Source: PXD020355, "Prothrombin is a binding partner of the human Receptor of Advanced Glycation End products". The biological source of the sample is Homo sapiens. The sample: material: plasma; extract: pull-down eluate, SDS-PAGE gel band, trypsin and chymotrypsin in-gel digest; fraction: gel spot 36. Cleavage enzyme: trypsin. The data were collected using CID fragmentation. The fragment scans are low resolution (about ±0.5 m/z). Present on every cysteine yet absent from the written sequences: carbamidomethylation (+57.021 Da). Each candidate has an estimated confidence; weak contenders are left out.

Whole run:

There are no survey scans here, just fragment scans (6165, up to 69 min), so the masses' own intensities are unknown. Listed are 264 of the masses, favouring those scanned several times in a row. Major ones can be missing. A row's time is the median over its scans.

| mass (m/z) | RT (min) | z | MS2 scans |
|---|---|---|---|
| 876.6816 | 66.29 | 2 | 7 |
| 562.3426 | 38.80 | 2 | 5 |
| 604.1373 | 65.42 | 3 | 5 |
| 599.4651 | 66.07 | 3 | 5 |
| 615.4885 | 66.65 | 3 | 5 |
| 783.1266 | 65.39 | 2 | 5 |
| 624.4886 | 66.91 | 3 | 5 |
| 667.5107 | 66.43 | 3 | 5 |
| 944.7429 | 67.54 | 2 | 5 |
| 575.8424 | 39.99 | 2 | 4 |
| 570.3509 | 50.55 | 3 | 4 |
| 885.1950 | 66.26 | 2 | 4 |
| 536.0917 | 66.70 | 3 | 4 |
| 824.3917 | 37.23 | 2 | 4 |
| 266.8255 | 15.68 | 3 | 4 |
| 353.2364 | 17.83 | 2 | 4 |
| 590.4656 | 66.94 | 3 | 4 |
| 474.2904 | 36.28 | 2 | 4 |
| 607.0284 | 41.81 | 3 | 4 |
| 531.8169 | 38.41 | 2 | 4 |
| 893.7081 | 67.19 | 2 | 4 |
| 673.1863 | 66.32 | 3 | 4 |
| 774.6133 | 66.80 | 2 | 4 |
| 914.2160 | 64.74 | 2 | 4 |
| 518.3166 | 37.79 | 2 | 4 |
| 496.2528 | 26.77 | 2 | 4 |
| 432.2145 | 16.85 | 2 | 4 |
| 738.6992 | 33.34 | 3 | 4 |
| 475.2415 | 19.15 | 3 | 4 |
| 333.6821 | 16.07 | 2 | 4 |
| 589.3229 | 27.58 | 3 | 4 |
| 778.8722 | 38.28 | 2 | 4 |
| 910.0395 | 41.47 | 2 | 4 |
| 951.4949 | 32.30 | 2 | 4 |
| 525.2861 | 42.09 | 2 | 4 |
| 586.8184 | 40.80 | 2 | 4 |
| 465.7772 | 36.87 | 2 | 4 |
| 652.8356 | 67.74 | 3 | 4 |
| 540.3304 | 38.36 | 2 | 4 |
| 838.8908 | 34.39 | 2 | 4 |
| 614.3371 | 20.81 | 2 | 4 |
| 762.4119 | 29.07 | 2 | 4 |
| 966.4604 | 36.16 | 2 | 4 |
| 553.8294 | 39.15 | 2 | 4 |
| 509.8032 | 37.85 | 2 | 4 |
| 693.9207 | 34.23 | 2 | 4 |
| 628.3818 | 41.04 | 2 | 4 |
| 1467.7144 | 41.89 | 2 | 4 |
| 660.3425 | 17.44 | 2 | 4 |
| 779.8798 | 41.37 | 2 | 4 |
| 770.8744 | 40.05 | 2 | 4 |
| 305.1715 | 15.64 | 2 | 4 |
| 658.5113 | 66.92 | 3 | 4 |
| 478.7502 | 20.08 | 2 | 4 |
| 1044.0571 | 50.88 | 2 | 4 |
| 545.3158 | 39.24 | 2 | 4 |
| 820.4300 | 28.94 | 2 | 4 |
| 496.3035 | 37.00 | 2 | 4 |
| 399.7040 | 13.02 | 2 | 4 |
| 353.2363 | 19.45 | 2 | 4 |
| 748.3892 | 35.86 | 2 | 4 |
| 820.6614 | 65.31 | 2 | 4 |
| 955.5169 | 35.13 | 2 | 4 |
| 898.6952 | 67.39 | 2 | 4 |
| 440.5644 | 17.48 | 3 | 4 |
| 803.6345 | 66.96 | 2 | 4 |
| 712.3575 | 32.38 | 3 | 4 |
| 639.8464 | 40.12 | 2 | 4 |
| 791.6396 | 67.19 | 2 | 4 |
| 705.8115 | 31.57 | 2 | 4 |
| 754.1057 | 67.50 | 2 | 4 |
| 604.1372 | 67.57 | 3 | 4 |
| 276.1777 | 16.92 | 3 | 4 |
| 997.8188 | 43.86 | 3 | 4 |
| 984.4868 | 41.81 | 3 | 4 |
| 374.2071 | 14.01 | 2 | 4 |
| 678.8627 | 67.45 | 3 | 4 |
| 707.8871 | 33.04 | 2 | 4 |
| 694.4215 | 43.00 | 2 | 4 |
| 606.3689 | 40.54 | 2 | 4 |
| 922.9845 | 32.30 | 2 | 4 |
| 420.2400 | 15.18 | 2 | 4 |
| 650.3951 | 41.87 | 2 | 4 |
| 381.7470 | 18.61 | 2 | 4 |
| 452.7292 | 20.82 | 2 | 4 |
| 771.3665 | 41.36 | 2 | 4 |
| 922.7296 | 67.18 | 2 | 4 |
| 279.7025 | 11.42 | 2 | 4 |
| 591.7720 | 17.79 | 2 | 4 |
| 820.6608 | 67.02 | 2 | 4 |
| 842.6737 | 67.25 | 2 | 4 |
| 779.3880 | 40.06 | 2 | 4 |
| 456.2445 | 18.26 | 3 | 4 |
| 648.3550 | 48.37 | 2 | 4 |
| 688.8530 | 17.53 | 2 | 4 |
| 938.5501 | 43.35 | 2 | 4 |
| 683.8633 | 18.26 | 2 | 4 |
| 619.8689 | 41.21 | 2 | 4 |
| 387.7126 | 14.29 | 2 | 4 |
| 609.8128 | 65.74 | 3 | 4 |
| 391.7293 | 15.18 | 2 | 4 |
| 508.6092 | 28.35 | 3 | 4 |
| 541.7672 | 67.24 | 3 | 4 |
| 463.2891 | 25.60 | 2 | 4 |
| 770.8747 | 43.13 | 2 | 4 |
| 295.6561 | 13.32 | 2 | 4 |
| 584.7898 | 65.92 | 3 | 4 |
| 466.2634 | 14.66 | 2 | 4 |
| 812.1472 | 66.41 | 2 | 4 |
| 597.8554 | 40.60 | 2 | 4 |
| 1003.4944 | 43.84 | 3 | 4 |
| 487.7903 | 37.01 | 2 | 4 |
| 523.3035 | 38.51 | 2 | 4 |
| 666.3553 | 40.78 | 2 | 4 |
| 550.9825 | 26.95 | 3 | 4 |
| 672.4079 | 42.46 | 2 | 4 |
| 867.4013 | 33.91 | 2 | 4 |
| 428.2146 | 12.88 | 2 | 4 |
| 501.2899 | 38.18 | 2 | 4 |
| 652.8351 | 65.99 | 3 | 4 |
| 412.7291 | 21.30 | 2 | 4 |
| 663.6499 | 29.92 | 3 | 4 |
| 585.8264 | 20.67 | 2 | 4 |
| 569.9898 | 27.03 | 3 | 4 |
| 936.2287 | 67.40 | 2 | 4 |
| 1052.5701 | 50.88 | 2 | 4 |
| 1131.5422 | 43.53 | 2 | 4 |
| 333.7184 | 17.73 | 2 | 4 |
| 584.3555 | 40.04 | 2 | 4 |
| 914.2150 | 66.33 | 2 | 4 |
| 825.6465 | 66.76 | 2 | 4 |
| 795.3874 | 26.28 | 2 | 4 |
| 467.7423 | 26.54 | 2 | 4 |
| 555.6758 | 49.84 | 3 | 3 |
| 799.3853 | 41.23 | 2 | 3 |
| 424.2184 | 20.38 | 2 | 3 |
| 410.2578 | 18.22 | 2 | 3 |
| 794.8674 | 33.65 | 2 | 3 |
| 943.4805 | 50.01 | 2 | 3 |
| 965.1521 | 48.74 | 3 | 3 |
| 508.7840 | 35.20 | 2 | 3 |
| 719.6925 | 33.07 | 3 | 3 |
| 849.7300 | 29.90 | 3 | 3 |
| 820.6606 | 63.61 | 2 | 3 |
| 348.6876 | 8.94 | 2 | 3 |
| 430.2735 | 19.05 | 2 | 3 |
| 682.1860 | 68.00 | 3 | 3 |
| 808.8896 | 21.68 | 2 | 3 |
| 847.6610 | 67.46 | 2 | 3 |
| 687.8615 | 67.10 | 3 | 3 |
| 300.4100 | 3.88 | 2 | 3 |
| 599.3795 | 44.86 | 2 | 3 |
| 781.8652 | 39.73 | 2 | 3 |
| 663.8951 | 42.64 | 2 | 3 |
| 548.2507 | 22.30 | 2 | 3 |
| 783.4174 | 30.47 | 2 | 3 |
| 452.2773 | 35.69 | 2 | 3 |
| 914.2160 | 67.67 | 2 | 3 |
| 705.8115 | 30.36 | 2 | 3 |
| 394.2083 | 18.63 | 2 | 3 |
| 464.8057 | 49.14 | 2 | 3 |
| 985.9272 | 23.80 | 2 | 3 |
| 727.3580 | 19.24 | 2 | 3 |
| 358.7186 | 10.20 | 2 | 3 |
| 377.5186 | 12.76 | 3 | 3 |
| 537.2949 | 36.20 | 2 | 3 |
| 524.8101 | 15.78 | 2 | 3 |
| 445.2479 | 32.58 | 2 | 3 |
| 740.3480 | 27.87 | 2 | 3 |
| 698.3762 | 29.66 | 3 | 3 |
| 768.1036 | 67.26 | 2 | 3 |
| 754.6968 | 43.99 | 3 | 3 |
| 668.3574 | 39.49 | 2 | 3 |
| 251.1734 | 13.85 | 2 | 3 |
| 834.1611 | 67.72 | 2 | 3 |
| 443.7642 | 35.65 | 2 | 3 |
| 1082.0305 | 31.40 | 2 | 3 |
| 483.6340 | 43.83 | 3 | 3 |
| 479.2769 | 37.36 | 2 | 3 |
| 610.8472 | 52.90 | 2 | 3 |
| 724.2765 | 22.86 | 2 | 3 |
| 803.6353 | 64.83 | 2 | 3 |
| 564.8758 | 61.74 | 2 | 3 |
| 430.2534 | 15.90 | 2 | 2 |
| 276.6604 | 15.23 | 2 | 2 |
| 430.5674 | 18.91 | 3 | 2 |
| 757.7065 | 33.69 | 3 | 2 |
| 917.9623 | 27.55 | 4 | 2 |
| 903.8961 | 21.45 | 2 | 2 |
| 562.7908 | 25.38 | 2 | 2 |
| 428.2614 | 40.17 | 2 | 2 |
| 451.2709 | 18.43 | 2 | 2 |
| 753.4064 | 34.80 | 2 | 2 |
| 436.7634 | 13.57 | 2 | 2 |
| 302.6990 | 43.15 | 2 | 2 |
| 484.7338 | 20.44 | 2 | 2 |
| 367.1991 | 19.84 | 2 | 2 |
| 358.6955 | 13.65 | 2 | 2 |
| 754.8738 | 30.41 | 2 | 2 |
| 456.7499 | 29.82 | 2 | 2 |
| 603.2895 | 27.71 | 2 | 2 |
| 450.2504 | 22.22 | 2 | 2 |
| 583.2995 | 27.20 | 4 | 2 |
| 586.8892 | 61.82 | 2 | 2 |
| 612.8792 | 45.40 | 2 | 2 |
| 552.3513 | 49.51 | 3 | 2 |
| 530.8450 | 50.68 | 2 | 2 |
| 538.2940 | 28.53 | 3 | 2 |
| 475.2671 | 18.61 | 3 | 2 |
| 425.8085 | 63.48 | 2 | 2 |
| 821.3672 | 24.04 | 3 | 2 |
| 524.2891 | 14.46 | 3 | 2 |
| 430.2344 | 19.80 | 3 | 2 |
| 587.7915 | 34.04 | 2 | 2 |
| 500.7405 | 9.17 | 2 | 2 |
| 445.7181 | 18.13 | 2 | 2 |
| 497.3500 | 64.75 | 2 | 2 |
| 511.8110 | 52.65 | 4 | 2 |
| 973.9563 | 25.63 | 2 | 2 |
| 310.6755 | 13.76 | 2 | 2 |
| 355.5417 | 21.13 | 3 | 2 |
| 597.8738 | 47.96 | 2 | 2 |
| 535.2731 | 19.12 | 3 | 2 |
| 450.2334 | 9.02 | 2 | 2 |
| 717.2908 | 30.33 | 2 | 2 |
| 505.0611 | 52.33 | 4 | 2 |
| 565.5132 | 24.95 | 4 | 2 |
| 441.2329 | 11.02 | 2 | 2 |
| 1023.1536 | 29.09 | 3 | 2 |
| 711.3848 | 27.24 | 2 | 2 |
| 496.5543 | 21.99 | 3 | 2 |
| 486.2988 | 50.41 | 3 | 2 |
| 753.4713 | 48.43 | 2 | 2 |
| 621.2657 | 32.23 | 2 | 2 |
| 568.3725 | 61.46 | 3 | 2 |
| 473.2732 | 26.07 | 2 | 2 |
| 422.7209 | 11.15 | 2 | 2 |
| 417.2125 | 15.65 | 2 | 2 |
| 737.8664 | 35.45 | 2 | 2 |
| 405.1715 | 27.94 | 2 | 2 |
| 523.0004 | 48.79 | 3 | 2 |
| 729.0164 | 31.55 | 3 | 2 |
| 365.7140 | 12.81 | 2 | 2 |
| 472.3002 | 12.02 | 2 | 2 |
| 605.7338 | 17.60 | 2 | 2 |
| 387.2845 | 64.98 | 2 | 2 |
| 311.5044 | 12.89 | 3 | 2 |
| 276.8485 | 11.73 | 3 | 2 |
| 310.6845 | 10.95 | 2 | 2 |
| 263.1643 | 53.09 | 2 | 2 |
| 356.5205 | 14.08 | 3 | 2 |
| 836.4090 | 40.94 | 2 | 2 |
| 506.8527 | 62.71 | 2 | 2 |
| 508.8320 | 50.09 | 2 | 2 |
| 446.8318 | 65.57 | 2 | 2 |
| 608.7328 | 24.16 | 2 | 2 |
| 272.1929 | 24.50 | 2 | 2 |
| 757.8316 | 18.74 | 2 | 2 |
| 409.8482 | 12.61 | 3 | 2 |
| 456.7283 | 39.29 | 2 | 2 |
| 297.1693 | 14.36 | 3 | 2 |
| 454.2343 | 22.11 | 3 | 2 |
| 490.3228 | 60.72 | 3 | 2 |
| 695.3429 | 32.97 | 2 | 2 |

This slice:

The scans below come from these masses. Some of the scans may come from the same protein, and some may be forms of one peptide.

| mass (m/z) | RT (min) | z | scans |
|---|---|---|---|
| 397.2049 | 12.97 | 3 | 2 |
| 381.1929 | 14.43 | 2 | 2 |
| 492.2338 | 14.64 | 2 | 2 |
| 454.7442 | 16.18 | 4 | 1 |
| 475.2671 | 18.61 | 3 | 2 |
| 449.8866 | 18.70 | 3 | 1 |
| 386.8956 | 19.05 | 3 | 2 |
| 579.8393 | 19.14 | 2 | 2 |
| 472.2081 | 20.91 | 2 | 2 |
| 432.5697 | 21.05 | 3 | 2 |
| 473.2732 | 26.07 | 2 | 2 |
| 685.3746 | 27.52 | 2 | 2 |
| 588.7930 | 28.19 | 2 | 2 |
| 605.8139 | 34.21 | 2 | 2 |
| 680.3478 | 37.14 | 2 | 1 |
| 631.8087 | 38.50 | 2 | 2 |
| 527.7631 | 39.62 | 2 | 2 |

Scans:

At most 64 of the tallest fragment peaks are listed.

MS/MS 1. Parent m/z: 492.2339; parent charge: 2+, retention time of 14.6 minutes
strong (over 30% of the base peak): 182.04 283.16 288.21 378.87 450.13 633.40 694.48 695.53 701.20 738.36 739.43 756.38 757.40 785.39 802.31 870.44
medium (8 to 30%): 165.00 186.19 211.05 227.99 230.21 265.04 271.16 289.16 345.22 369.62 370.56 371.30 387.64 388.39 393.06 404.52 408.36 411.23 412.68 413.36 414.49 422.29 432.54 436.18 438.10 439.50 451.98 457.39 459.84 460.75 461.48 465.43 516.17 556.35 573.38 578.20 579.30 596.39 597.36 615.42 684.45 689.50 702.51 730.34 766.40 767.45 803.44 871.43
Peak identities:
  182.04 y1+
  211.05 b2-NH3+
  227.99 b2+
  283.16 y2+
  371.30 b3-NH3+
  378.87 y6++
  388.39 b3+
  411.23 y3+
  516.17 b4+
  573.38 b5+
  596.39 y5+
  597.36 y5+ iso1
  701.20 b6+
  756.38 y6+
  757.40 y6+ iso1
  802.31 b7+
  803.44 b7+ iso1
  870.44 y7+
  871.43 y7+ iso1
Ranked matches:
1. INCQGKTY (confidence 99%)
From: Vitronectin (VTN, P04004)

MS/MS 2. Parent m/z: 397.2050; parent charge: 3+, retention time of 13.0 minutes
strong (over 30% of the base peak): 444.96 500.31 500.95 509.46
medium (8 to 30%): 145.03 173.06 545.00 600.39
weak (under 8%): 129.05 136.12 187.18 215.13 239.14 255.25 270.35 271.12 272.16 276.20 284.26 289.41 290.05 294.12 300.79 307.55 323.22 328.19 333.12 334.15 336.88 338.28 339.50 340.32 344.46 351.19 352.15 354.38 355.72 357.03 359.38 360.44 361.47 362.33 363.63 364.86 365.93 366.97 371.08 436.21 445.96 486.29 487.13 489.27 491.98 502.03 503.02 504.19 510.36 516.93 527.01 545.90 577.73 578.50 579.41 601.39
Peak identities:
  145.03 a2+
  173.06 b2+
  364.86 y6++
  444.96 y7++
  509.46 y8++
  545.00 y9++
  600.39 y5+
  601.39 y5+ iso1
Ranked matches:
1. TAECKPQVTR (confidence 99%)
From: Vitronectin (VTN, P04004)

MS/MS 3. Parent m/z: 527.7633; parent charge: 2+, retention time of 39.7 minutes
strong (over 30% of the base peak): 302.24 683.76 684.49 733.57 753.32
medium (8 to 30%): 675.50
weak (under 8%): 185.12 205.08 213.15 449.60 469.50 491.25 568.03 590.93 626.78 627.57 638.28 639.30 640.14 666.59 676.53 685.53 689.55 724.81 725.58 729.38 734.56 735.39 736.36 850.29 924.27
Peak identities:
  205.08 y1+
  302.24 y2+
  753.32 b7+
Ranked matches:
1. APDLQDLPW (confidence 60%)
2. something unlisted (confidence 40%)
From: Vitamin K-dependent protein Z (PROZ, P22891), if the peptide is right

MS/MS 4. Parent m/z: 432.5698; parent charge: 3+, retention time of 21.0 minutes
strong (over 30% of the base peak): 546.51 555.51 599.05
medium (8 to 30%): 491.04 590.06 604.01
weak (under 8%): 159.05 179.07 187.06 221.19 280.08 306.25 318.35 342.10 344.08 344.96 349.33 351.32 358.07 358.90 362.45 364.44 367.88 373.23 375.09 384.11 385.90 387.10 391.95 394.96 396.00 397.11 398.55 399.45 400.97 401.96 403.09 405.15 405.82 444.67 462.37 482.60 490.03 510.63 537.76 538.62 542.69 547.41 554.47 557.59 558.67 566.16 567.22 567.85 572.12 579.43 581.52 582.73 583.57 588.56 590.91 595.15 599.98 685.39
Peak identities:
  491.04 y9++
  546.51 y10-H2O++
  555.51 y10++
  557.59 y5+
  590.06 y11-H2O++
  599.05 y11++
Ranked matches:
1. VSEGNHDIALIK (confidence 98%)
From: Plasma kallikrein (KLKB1, P03952)

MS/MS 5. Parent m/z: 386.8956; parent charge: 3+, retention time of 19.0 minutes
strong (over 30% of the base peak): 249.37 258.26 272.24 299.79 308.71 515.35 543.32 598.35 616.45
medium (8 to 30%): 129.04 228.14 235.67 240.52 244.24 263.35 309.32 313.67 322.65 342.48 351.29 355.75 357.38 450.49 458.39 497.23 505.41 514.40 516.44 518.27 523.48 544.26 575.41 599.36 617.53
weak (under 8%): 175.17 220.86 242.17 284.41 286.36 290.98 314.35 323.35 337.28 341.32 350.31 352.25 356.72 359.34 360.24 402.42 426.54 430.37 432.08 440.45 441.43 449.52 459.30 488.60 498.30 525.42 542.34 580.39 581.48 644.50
Peak identities:
  242.17 b2+
  244.24 y2+
  258.26 y5++
  263.35 b5-H2O++
  272.24 b5++
  308.71 y6++
  322.65 b6++
  342.48 b7-H2O++
  351.29 b7++
  357.38 y3+ or b3+
  458.39 y4+
  514.40 y10-H2O++
  515.35 y5+
  516.44 y5+ iso1
  523.48 y10++
  525.42 b5-H2O+
  543.32 b5+
  544.26 b5+ iso1
  616.45 y6+
  617.53 y6+ iso1
  644.50 b6+
Ranked matches:
1. LKDSVTGTLPK (confidence 99%)
From: Plasma kallikrein (KLKB1, P03952)

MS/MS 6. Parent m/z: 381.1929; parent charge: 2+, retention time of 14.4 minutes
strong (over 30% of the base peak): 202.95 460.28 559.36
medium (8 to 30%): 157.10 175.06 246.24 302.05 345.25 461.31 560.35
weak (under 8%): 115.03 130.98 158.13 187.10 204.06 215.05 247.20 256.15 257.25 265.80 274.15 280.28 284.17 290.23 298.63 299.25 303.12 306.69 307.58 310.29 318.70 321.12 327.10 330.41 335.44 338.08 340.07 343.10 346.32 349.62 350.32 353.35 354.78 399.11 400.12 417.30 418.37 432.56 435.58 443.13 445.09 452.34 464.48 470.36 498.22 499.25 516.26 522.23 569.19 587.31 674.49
Peak identities:
  157.10 y1-H2O+
  175.06 y1+ or a2+
  202.95 b2+
  280.28 y5++
  302.05 b3+
  345.25 y3-H2O+
  399.11 b4+
  400.12 b4+ iso1
  443.13 y4-NH3+
  460.28 y4+
  461.31 y4+ iso1
  559.36 y5+
  560.35 y5+ iso1
  587.31 b6+
Ranked matches:
1. DSVPTSR (confidence 90%)
From: Complement C4-A (C4A, P0C0L4) (or a close relative)

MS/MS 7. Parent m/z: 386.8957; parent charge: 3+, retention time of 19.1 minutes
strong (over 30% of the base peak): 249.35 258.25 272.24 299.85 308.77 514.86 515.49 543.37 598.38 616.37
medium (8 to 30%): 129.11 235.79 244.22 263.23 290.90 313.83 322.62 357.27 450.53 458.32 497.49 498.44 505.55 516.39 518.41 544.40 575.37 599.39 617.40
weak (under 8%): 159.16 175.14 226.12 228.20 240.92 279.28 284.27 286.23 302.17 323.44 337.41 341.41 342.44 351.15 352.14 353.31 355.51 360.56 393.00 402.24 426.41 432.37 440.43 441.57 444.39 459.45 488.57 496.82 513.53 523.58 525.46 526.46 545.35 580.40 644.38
The same precursor as scan 5 and at about the same time. The peaks in common include scan 5's b5++, b6+, b6++, y2+, y4+, y5++, y6+ and y6++.
Peak identities:
  129.11 y1-H2O+
  244.22 y2+
  258.25 y5++
  263.23 b5-H2O++
  272.24 b5++
  308.77 y6++
  313.83 b6-H2O++
  322.62 b6++
  357.27 y3+ or b3+
  444.39 b4+
  458.32 y4+
  543.37 b5+
  544.40 b5+ iso1
  616.37 y6+
  617.40 y6+ iso1
  644.38 b6+
Ranked matches:
1. LKDSVTGTLPK (confidence 99%)
From: Plasma kallikrein (KLKB1, P03952)

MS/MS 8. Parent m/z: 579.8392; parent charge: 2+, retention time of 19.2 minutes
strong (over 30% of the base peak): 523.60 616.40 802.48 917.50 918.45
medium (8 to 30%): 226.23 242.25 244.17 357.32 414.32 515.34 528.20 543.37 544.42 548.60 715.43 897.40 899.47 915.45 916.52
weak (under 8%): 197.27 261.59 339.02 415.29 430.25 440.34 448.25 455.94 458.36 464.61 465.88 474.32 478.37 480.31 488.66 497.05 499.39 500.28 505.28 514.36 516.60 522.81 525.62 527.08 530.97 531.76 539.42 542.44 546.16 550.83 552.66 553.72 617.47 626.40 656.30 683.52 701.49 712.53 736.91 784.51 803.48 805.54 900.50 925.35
The same neutral mass as scan 5, in a different charge state and at about the same time. Recurring here: scan 5's b2+, b5+, y2+, y4+, y5+, y6+ and y10++.
Peak identities:
  226.23 y2-H2O+
  242.25 b2+
  244.17 y2+
  357.32 y3+ or b3+
  440.34 y4-H2O+
  458.36 y4+
  515.34 y5+
  523.60 y10++
  543.37 b5+
  616.40 y6+
  617.47 y6+ iso1
  626.40 b6-H2O+
  701.49 b7+
  715.43 y7+
  802.48 y8+
  803.48 y8+ iso1
  899.47 y9-H2O+
  915.45 b9+
  917.50 y9+
  918.45 y9+ iso1
Ranked matches:
1. LKDSVTGTLPK (confidence 99%)
From: Plasma kallikrein (KLKB1, P03952)

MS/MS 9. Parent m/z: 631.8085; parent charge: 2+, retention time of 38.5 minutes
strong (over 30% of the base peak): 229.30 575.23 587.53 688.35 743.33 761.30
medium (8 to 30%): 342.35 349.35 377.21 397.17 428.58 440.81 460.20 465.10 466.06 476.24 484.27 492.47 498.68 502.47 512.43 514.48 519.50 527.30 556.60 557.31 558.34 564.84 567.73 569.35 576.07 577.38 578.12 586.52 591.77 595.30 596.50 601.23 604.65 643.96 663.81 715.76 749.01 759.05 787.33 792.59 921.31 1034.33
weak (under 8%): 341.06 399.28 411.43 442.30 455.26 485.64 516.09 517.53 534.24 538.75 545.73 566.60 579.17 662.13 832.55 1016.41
Peak identities:
  229.30 y2+
  342.35 y3+
  377.21 b3+
  476.24 b4+
  484.27 y4-H2O+
  502.47 y4+
  557.31 b5-H2O+
  575.23 b5+
  576.07 b5+ iso1
  601.23 y5+
  662.13 b6+
  688.35 y6+
  743.33 b7-H2O+
  761.30 b7+
  787.33 y7+
  921.31 b8+
  1016.41 b9-H2O+
  1034.33 b9+
Ranked matches:
1. SCEVVSVCLPL (confidence 99%)
From: Vitamin K-dependent protein S (PROS1, P07225)

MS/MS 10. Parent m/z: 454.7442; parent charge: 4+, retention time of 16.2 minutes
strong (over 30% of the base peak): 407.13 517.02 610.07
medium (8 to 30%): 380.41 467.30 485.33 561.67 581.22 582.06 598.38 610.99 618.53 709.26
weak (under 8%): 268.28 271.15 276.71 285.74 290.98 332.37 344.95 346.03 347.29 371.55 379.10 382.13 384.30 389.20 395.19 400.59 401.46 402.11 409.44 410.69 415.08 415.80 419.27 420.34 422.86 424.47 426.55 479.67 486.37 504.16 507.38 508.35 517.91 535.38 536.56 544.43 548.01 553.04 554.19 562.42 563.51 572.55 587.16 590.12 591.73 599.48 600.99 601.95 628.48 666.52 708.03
Peak identities:
  271.15 b2+
  384.30 b3+
  407.13 y12+++
  467.30 b4-H2O+
  485.33 b4+ or b9++
  517.02 y10++
  581.22 y11++ or b5-NH3+
  598.38 b5+
  599.48 b5+ iso1
  610.07 y12++
Ranked matches:
1. NRLTIGEGQQHHLGGAK (confidence 99%)
From: Fibrinogen gamma chain (FGG, P02679)

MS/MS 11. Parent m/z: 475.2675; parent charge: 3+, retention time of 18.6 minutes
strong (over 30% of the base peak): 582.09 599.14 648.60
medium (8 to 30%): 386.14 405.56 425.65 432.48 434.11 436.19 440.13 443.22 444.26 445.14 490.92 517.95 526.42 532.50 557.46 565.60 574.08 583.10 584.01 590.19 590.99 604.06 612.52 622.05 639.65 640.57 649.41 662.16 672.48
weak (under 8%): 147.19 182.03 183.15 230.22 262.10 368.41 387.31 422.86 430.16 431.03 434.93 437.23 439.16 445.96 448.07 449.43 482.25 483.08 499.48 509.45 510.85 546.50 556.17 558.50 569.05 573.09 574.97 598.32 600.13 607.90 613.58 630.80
Peak identities:
  147.19 y1+
  405.56 y7++
  434.11 b8++
  444.26 y4+ or b4+
  490.92 y9++ or b9++
  526.42 b10++
  557.46 y5+
  558.50 y5+ iso1
  599.14 y11++
  639.65 b12++ or y12-H2O++
  648.60 y12++
  672.48 y6+
Ranked matches:
1. KVSEGNHDIALIK (confidence 99%)
From: Plasma kallikrein (KLKB1, P03952)

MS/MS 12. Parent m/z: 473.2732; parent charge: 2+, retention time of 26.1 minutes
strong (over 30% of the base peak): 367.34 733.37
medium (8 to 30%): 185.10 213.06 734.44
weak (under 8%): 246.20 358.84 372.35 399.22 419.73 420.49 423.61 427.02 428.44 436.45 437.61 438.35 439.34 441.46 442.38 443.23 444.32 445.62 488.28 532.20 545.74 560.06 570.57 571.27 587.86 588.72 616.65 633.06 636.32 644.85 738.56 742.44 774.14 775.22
Peak identities:
  185.10 a2+
  213.06 b2+
  367.34 y6++
  733.37 y6+
  734.44 y6+ iso1
Ranked matches:
1. VLPNFEVK (confidence 99%)
From: Complement C4-A (C4A, P0C0L4) (or a close relative)

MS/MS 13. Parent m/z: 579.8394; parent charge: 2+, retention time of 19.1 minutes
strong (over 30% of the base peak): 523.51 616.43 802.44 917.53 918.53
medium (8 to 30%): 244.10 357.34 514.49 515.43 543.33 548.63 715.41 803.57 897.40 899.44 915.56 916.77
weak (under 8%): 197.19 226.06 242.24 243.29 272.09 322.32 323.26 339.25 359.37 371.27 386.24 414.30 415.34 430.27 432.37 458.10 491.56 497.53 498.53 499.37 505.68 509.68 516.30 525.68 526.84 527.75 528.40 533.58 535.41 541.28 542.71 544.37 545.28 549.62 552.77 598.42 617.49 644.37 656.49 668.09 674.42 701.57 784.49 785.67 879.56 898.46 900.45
The same precursor as scan 8 and at about the same time. The peaks in common include scan 8's b5+, b7+, b9+, y2+, y6+, y7+, y9+ and y10++.
Peak identities:
  242.24 b2+
  244.10 y2+
  357.34 y3+ or b3+
  514.49 y10-H2O++
  523.51 y10++
  543.33 b5+
  544.37 b5+ iso1
  598.42 y6-H2O+
  616.43 y6+
  617.49 y6+ iso1
  644.37 b6+
  701.57 b7+
  715.41 y7+
  802.44 y8+ or b8+
  897.40 b9-H2O+
  899.44 y9-H2O+
  915.56 b9+
  917.53 y9+
  918.53 y9+ iso1
Ranked matches:
1. LKDSVTGTLPK (confidence 99%)
From: Plasma kallikrein (KLKB1, P03952)

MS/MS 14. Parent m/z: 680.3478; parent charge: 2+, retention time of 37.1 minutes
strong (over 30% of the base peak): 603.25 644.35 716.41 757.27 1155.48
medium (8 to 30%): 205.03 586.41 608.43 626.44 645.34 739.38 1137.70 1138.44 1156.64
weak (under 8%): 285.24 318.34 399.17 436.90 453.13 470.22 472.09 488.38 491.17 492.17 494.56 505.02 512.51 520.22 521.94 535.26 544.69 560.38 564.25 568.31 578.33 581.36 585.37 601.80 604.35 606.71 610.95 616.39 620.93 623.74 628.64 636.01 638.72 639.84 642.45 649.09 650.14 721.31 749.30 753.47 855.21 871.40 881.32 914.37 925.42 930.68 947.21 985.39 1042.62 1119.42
Peak identities:
  205.03 y1+
  318.34 y2+
  472.09 y4-NH3+
  586.41 y5-NH3+
  603.25 y5+
  604.35 y5+ iso1
  626.44 b7-H2O+
  644.35 b7+
  645.34 b7+ iso1
  716.41 y6+
  739.38 b8-H2O+
  757.27 b8+
  871.40 b9+
  985.39 b10+
  1042.62 b11+
  1137.70 b12-H2O+
  1138.44 b12-NH3+
  1155.48 b12+
  1156.64 b12+ iso1
Ranked matches:
1. ITTGGDVINNGLW (confidence 99%)
From: Vitamin K-dependent protein S (PROS1, P07225)

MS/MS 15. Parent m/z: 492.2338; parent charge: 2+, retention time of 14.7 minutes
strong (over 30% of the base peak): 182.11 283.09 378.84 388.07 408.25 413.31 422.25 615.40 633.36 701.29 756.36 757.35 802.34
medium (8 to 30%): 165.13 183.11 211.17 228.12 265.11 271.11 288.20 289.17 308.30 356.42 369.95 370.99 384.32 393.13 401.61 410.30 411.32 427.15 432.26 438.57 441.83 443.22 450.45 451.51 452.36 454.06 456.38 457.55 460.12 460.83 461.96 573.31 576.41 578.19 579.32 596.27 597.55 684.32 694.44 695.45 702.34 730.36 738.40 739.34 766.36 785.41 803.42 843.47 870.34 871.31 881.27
Same precursor as scan 1 and at about the same time. Shared peaks include that scan's b7+, y1+, y2+, y3+, y5+, y6+, y6++ and y7+.
Peak identities:
  182.11 y1+
  211.17 b2-NH3+
  228.12 b2+
  265.11 y2-H2O+
  283.09 y2+
  378.84 y6++
  388.07 b3+
  411.32 y3+
  573.31 b5+
  596.27 y5+
  684.32 b6-NH3+
  701.29 b6+
  702.34 b6+ iso1
  756.36 y6+
  757.35 y6+ iso1
  802.34 b7+
  803.42 b7+ iso1
  870.34 y7+
  871.31 y7+ iso1
Ranked matches:
1. INCQGKTY (confidence 99%)
From: Vitronectin (VTN, P04004)

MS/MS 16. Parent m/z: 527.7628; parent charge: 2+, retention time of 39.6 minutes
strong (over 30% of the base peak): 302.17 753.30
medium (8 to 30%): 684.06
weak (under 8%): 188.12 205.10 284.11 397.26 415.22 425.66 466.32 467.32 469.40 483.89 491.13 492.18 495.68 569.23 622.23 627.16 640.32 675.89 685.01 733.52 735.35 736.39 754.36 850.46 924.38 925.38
Peak identities:
  188.12 y1-NH3+
  205.10 y1+
  302.17 y2+
  415.22 y3+
  735.35 b7-H2O+
  753.30 b7+
  850.46 b8+
Ranked matches:
1. APDLQDLPW (confidence 99%)
From: Vitamin K-dependent protein Z (PROZ, P22891)

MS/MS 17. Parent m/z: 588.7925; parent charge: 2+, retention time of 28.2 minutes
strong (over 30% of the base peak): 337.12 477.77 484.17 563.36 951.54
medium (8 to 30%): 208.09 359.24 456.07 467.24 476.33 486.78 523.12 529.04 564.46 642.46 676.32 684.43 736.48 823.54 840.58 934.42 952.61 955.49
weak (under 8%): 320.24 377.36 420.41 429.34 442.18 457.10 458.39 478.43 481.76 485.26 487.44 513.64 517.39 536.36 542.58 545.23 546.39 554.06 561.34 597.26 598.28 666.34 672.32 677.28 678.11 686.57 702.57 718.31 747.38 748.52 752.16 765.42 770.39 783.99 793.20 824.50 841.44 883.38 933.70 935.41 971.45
Peak identities:
  208.09 b2-H2O+
  320.24 y2+
  337.12 b3-NH3+
  458.39 y3-H2O+
  476.33 y3+
  563.36 y4+
  564.46 y4+ iso1
  676.32 y5+
  677.28 y5+ iso1
  684.43 b6-NH3+
  823.54 y6+
  824.50 y6+ iso1
  840.58 b7-NH3+
  841.44 b7-NH3+ iso1
  951.54 y7+
  952.61 y7+ iso1
  955.49 b8-NH3+
Ranked matches:
1. QPQFISRDW (confidence 99%)
From: Vitronectin (VTN, P04004)

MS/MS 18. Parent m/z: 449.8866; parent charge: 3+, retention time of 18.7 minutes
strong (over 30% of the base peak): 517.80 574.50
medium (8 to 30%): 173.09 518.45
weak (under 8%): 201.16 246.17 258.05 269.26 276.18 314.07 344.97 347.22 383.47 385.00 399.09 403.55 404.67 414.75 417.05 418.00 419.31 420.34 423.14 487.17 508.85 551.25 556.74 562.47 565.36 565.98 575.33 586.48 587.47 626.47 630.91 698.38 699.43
Peak identities:
  173.09 a2+
  201.16 b2+
  314.07 b3+
  347.22 y5++
  517.80 y8++
  565.36 y9-H2O++
  574.50 y9++
Ranked matches:
1. SLLPEDCKEEK (confidence 99%)
From: Plasma kallikrein (KLKB1, P03952)

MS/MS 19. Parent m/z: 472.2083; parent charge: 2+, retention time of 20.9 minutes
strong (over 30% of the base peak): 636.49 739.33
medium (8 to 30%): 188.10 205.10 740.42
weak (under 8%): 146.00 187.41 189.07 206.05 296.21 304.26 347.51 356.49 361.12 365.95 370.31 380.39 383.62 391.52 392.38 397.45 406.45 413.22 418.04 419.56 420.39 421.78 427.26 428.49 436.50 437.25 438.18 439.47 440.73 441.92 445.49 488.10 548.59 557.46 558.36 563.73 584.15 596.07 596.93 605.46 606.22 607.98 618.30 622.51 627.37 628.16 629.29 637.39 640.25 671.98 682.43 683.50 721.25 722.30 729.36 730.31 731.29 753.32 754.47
Peak identities:
  188.10 y1-NH3+
  205.10 y1+
  296.21 b3+
  304.26 y2+
  438.18 b4-H2O+
  640.25 b6+
  721.25 b7-H2O+
  722.30 b7-H2O+ iso1
  739.33 b7+
  740.42 b7+ iso1
Ranked matches:
1. AHSCPSVW (confidence 99%)
From: Vitamin K-dependent protein S (PROS1, P07225)

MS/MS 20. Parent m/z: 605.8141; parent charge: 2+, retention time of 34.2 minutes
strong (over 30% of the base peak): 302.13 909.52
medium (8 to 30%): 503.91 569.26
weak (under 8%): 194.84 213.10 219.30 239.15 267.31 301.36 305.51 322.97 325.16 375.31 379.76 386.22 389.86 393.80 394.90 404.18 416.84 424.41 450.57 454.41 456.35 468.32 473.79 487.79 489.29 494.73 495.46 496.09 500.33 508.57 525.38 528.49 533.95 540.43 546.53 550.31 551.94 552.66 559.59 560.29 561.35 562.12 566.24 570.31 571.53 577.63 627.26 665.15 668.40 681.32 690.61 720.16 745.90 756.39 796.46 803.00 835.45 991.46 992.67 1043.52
Peak identities:
  302.13 y2+
  503.91 b9++
  681.32 b6+
  796.46 b7+
  909.52 b8+
Ranked matches:
1. RAPDLQDLPW (confidence 90%)
From: Vitamin K-dependent protein Z (PROZ, P22891)

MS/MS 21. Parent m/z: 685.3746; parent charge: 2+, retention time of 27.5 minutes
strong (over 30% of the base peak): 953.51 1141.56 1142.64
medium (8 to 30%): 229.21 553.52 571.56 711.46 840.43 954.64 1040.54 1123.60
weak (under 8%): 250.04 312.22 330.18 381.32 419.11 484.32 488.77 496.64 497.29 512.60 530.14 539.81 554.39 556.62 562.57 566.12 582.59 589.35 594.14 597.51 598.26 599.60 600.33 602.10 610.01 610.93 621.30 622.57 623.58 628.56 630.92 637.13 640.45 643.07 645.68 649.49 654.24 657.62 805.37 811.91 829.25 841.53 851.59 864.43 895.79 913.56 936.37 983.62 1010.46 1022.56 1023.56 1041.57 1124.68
Peak identities:
  229.21 y2+
  330.18 y3+
  484.32 b4+
  571.56 b10++
  598.26 b5+
  711.46 b6+
  840.43 b7+
  841.53 b7+ iso1
  953.51 b8+
  954.64 b8+ iso1
  1022.56 b9-H2O+
  1040.54 b9+
  1041.57 b9+ iso1
  1123.60 b10-H2O+
  1141.56 b10+
  1142.64 b10+ iso1
Ranked matches:
1. VNRNNLELSTPL (confidence 99%)
From: Vitamin K-dependent protein S (PROS1, P07225)

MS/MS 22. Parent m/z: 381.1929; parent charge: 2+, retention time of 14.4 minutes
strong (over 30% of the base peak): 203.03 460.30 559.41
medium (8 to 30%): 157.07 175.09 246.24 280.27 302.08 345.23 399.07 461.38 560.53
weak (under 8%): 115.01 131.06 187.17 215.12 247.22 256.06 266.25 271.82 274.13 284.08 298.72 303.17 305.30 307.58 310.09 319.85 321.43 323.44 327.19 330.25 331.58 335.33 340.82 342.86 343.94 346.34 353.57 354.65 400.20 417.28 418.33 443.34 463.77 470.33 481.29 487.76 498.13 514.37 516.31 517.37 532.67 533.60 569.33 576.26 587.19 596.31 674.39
Same precursor as scan 6 and at about the same time. Shared peaks include that scan's b2+, b3+, b4+, y4+, y5+ and y5++.
Peak identities:
  157.07 y1-H2O+
  175.09 y1+ or a2+
  203.03 b2+
  274.13 a3+
  280.27 y5++
  302.08 b3+
  345.23 y3-H2O+
  399.07 b4+
  400.20 b4+ iso1
  460.30 y4+
  461.38 y4+ iso1
  559.41 y5+
  560.53 y5+ iso1
Ranked matches:
1. DSVPTSR (confidence 98%)
From: Complement C4-A (C4A, P0C0L4) (or a close relative)

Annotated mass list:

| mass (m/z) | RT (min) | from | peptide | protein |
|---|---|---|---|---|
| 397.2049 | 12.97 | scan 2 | TAECKPQVTR | VTN |
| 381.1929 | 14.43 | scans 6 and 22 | DSVPTSR | C4A (or a close relative) |
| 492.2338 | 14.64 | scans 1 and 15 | INCQGKTY | VTN |
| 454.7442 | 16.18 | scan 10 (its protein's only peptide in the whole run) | NRLTIGEGQQHHLGGAK | FGG (rests on one peptide) |
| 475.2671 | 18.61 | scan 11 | KVSEGNHDIALIK | KLKB1 |
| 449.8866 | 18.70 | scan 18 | SLLPEDCKEEK | KLKB1 |
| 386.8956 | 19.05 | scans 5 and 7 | LKDSVTGTLPK | KLKB1 |
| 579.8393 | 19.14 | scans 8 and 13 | LKDSVTGTLPK | KLKB1 |
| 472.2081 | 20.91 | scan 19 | AHSCPSVW | PROS1 |
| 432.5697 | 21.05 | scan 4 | VSEGNHDIALIK | KLKB1 |
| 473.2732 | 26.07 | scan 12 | VLPNFEVK | C4A (or a close relative) |
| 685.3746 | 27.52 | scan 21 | VNRNNLELSTPL | PROS1 |
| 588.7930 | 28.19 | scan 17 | QPQFISRDW | VTN |
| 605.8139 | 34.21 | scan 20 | RAPDLQDLPW | PROZ |
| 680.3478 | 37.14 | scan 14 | ITTGGDVINNGLW | PROS1 |
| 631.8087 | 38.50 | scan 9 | SCEVVSVCLPL | PROS1 |
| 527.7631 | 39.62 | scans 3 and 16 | APDLQDLPW | PROZ |

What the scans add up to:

- Scans 1, 2, 15 and 17: 3 peptides of Vitronectin (VTN, P04004). These scans cover residues 55-64, 213-220 and 331-339 of its 478 residues.
- Scans 4, 5, 7, 8, 11, 13 and 18: 4 peptides of Plasma kallikrein (KLKB1, P03952). These scans cover residues 79-89, 334-344 and 476-488 of its 638 residues.
- Scans 6, 12 and 22: 2 peptides of Complement C4-A (C4A, P0C0L4). These scans cover residues 237-244 and 1527-1533 of its 1744 residues. Each could also come from a close relative.
- Scans 9, 14, 19 and 21: 4 peptides of Vitamin K-dependent protein S (PROS1, P07225). These scans cover residues 281-291, 371-383, 579-590 and 663-670 of its 676 residues.
- Scans 16 and 20: 2 peptides of Vitamin K-dependent protein Z (PROZ, P22891). These scans cover residues 181-190 of its 400 residues. Scan 3 may belong here too.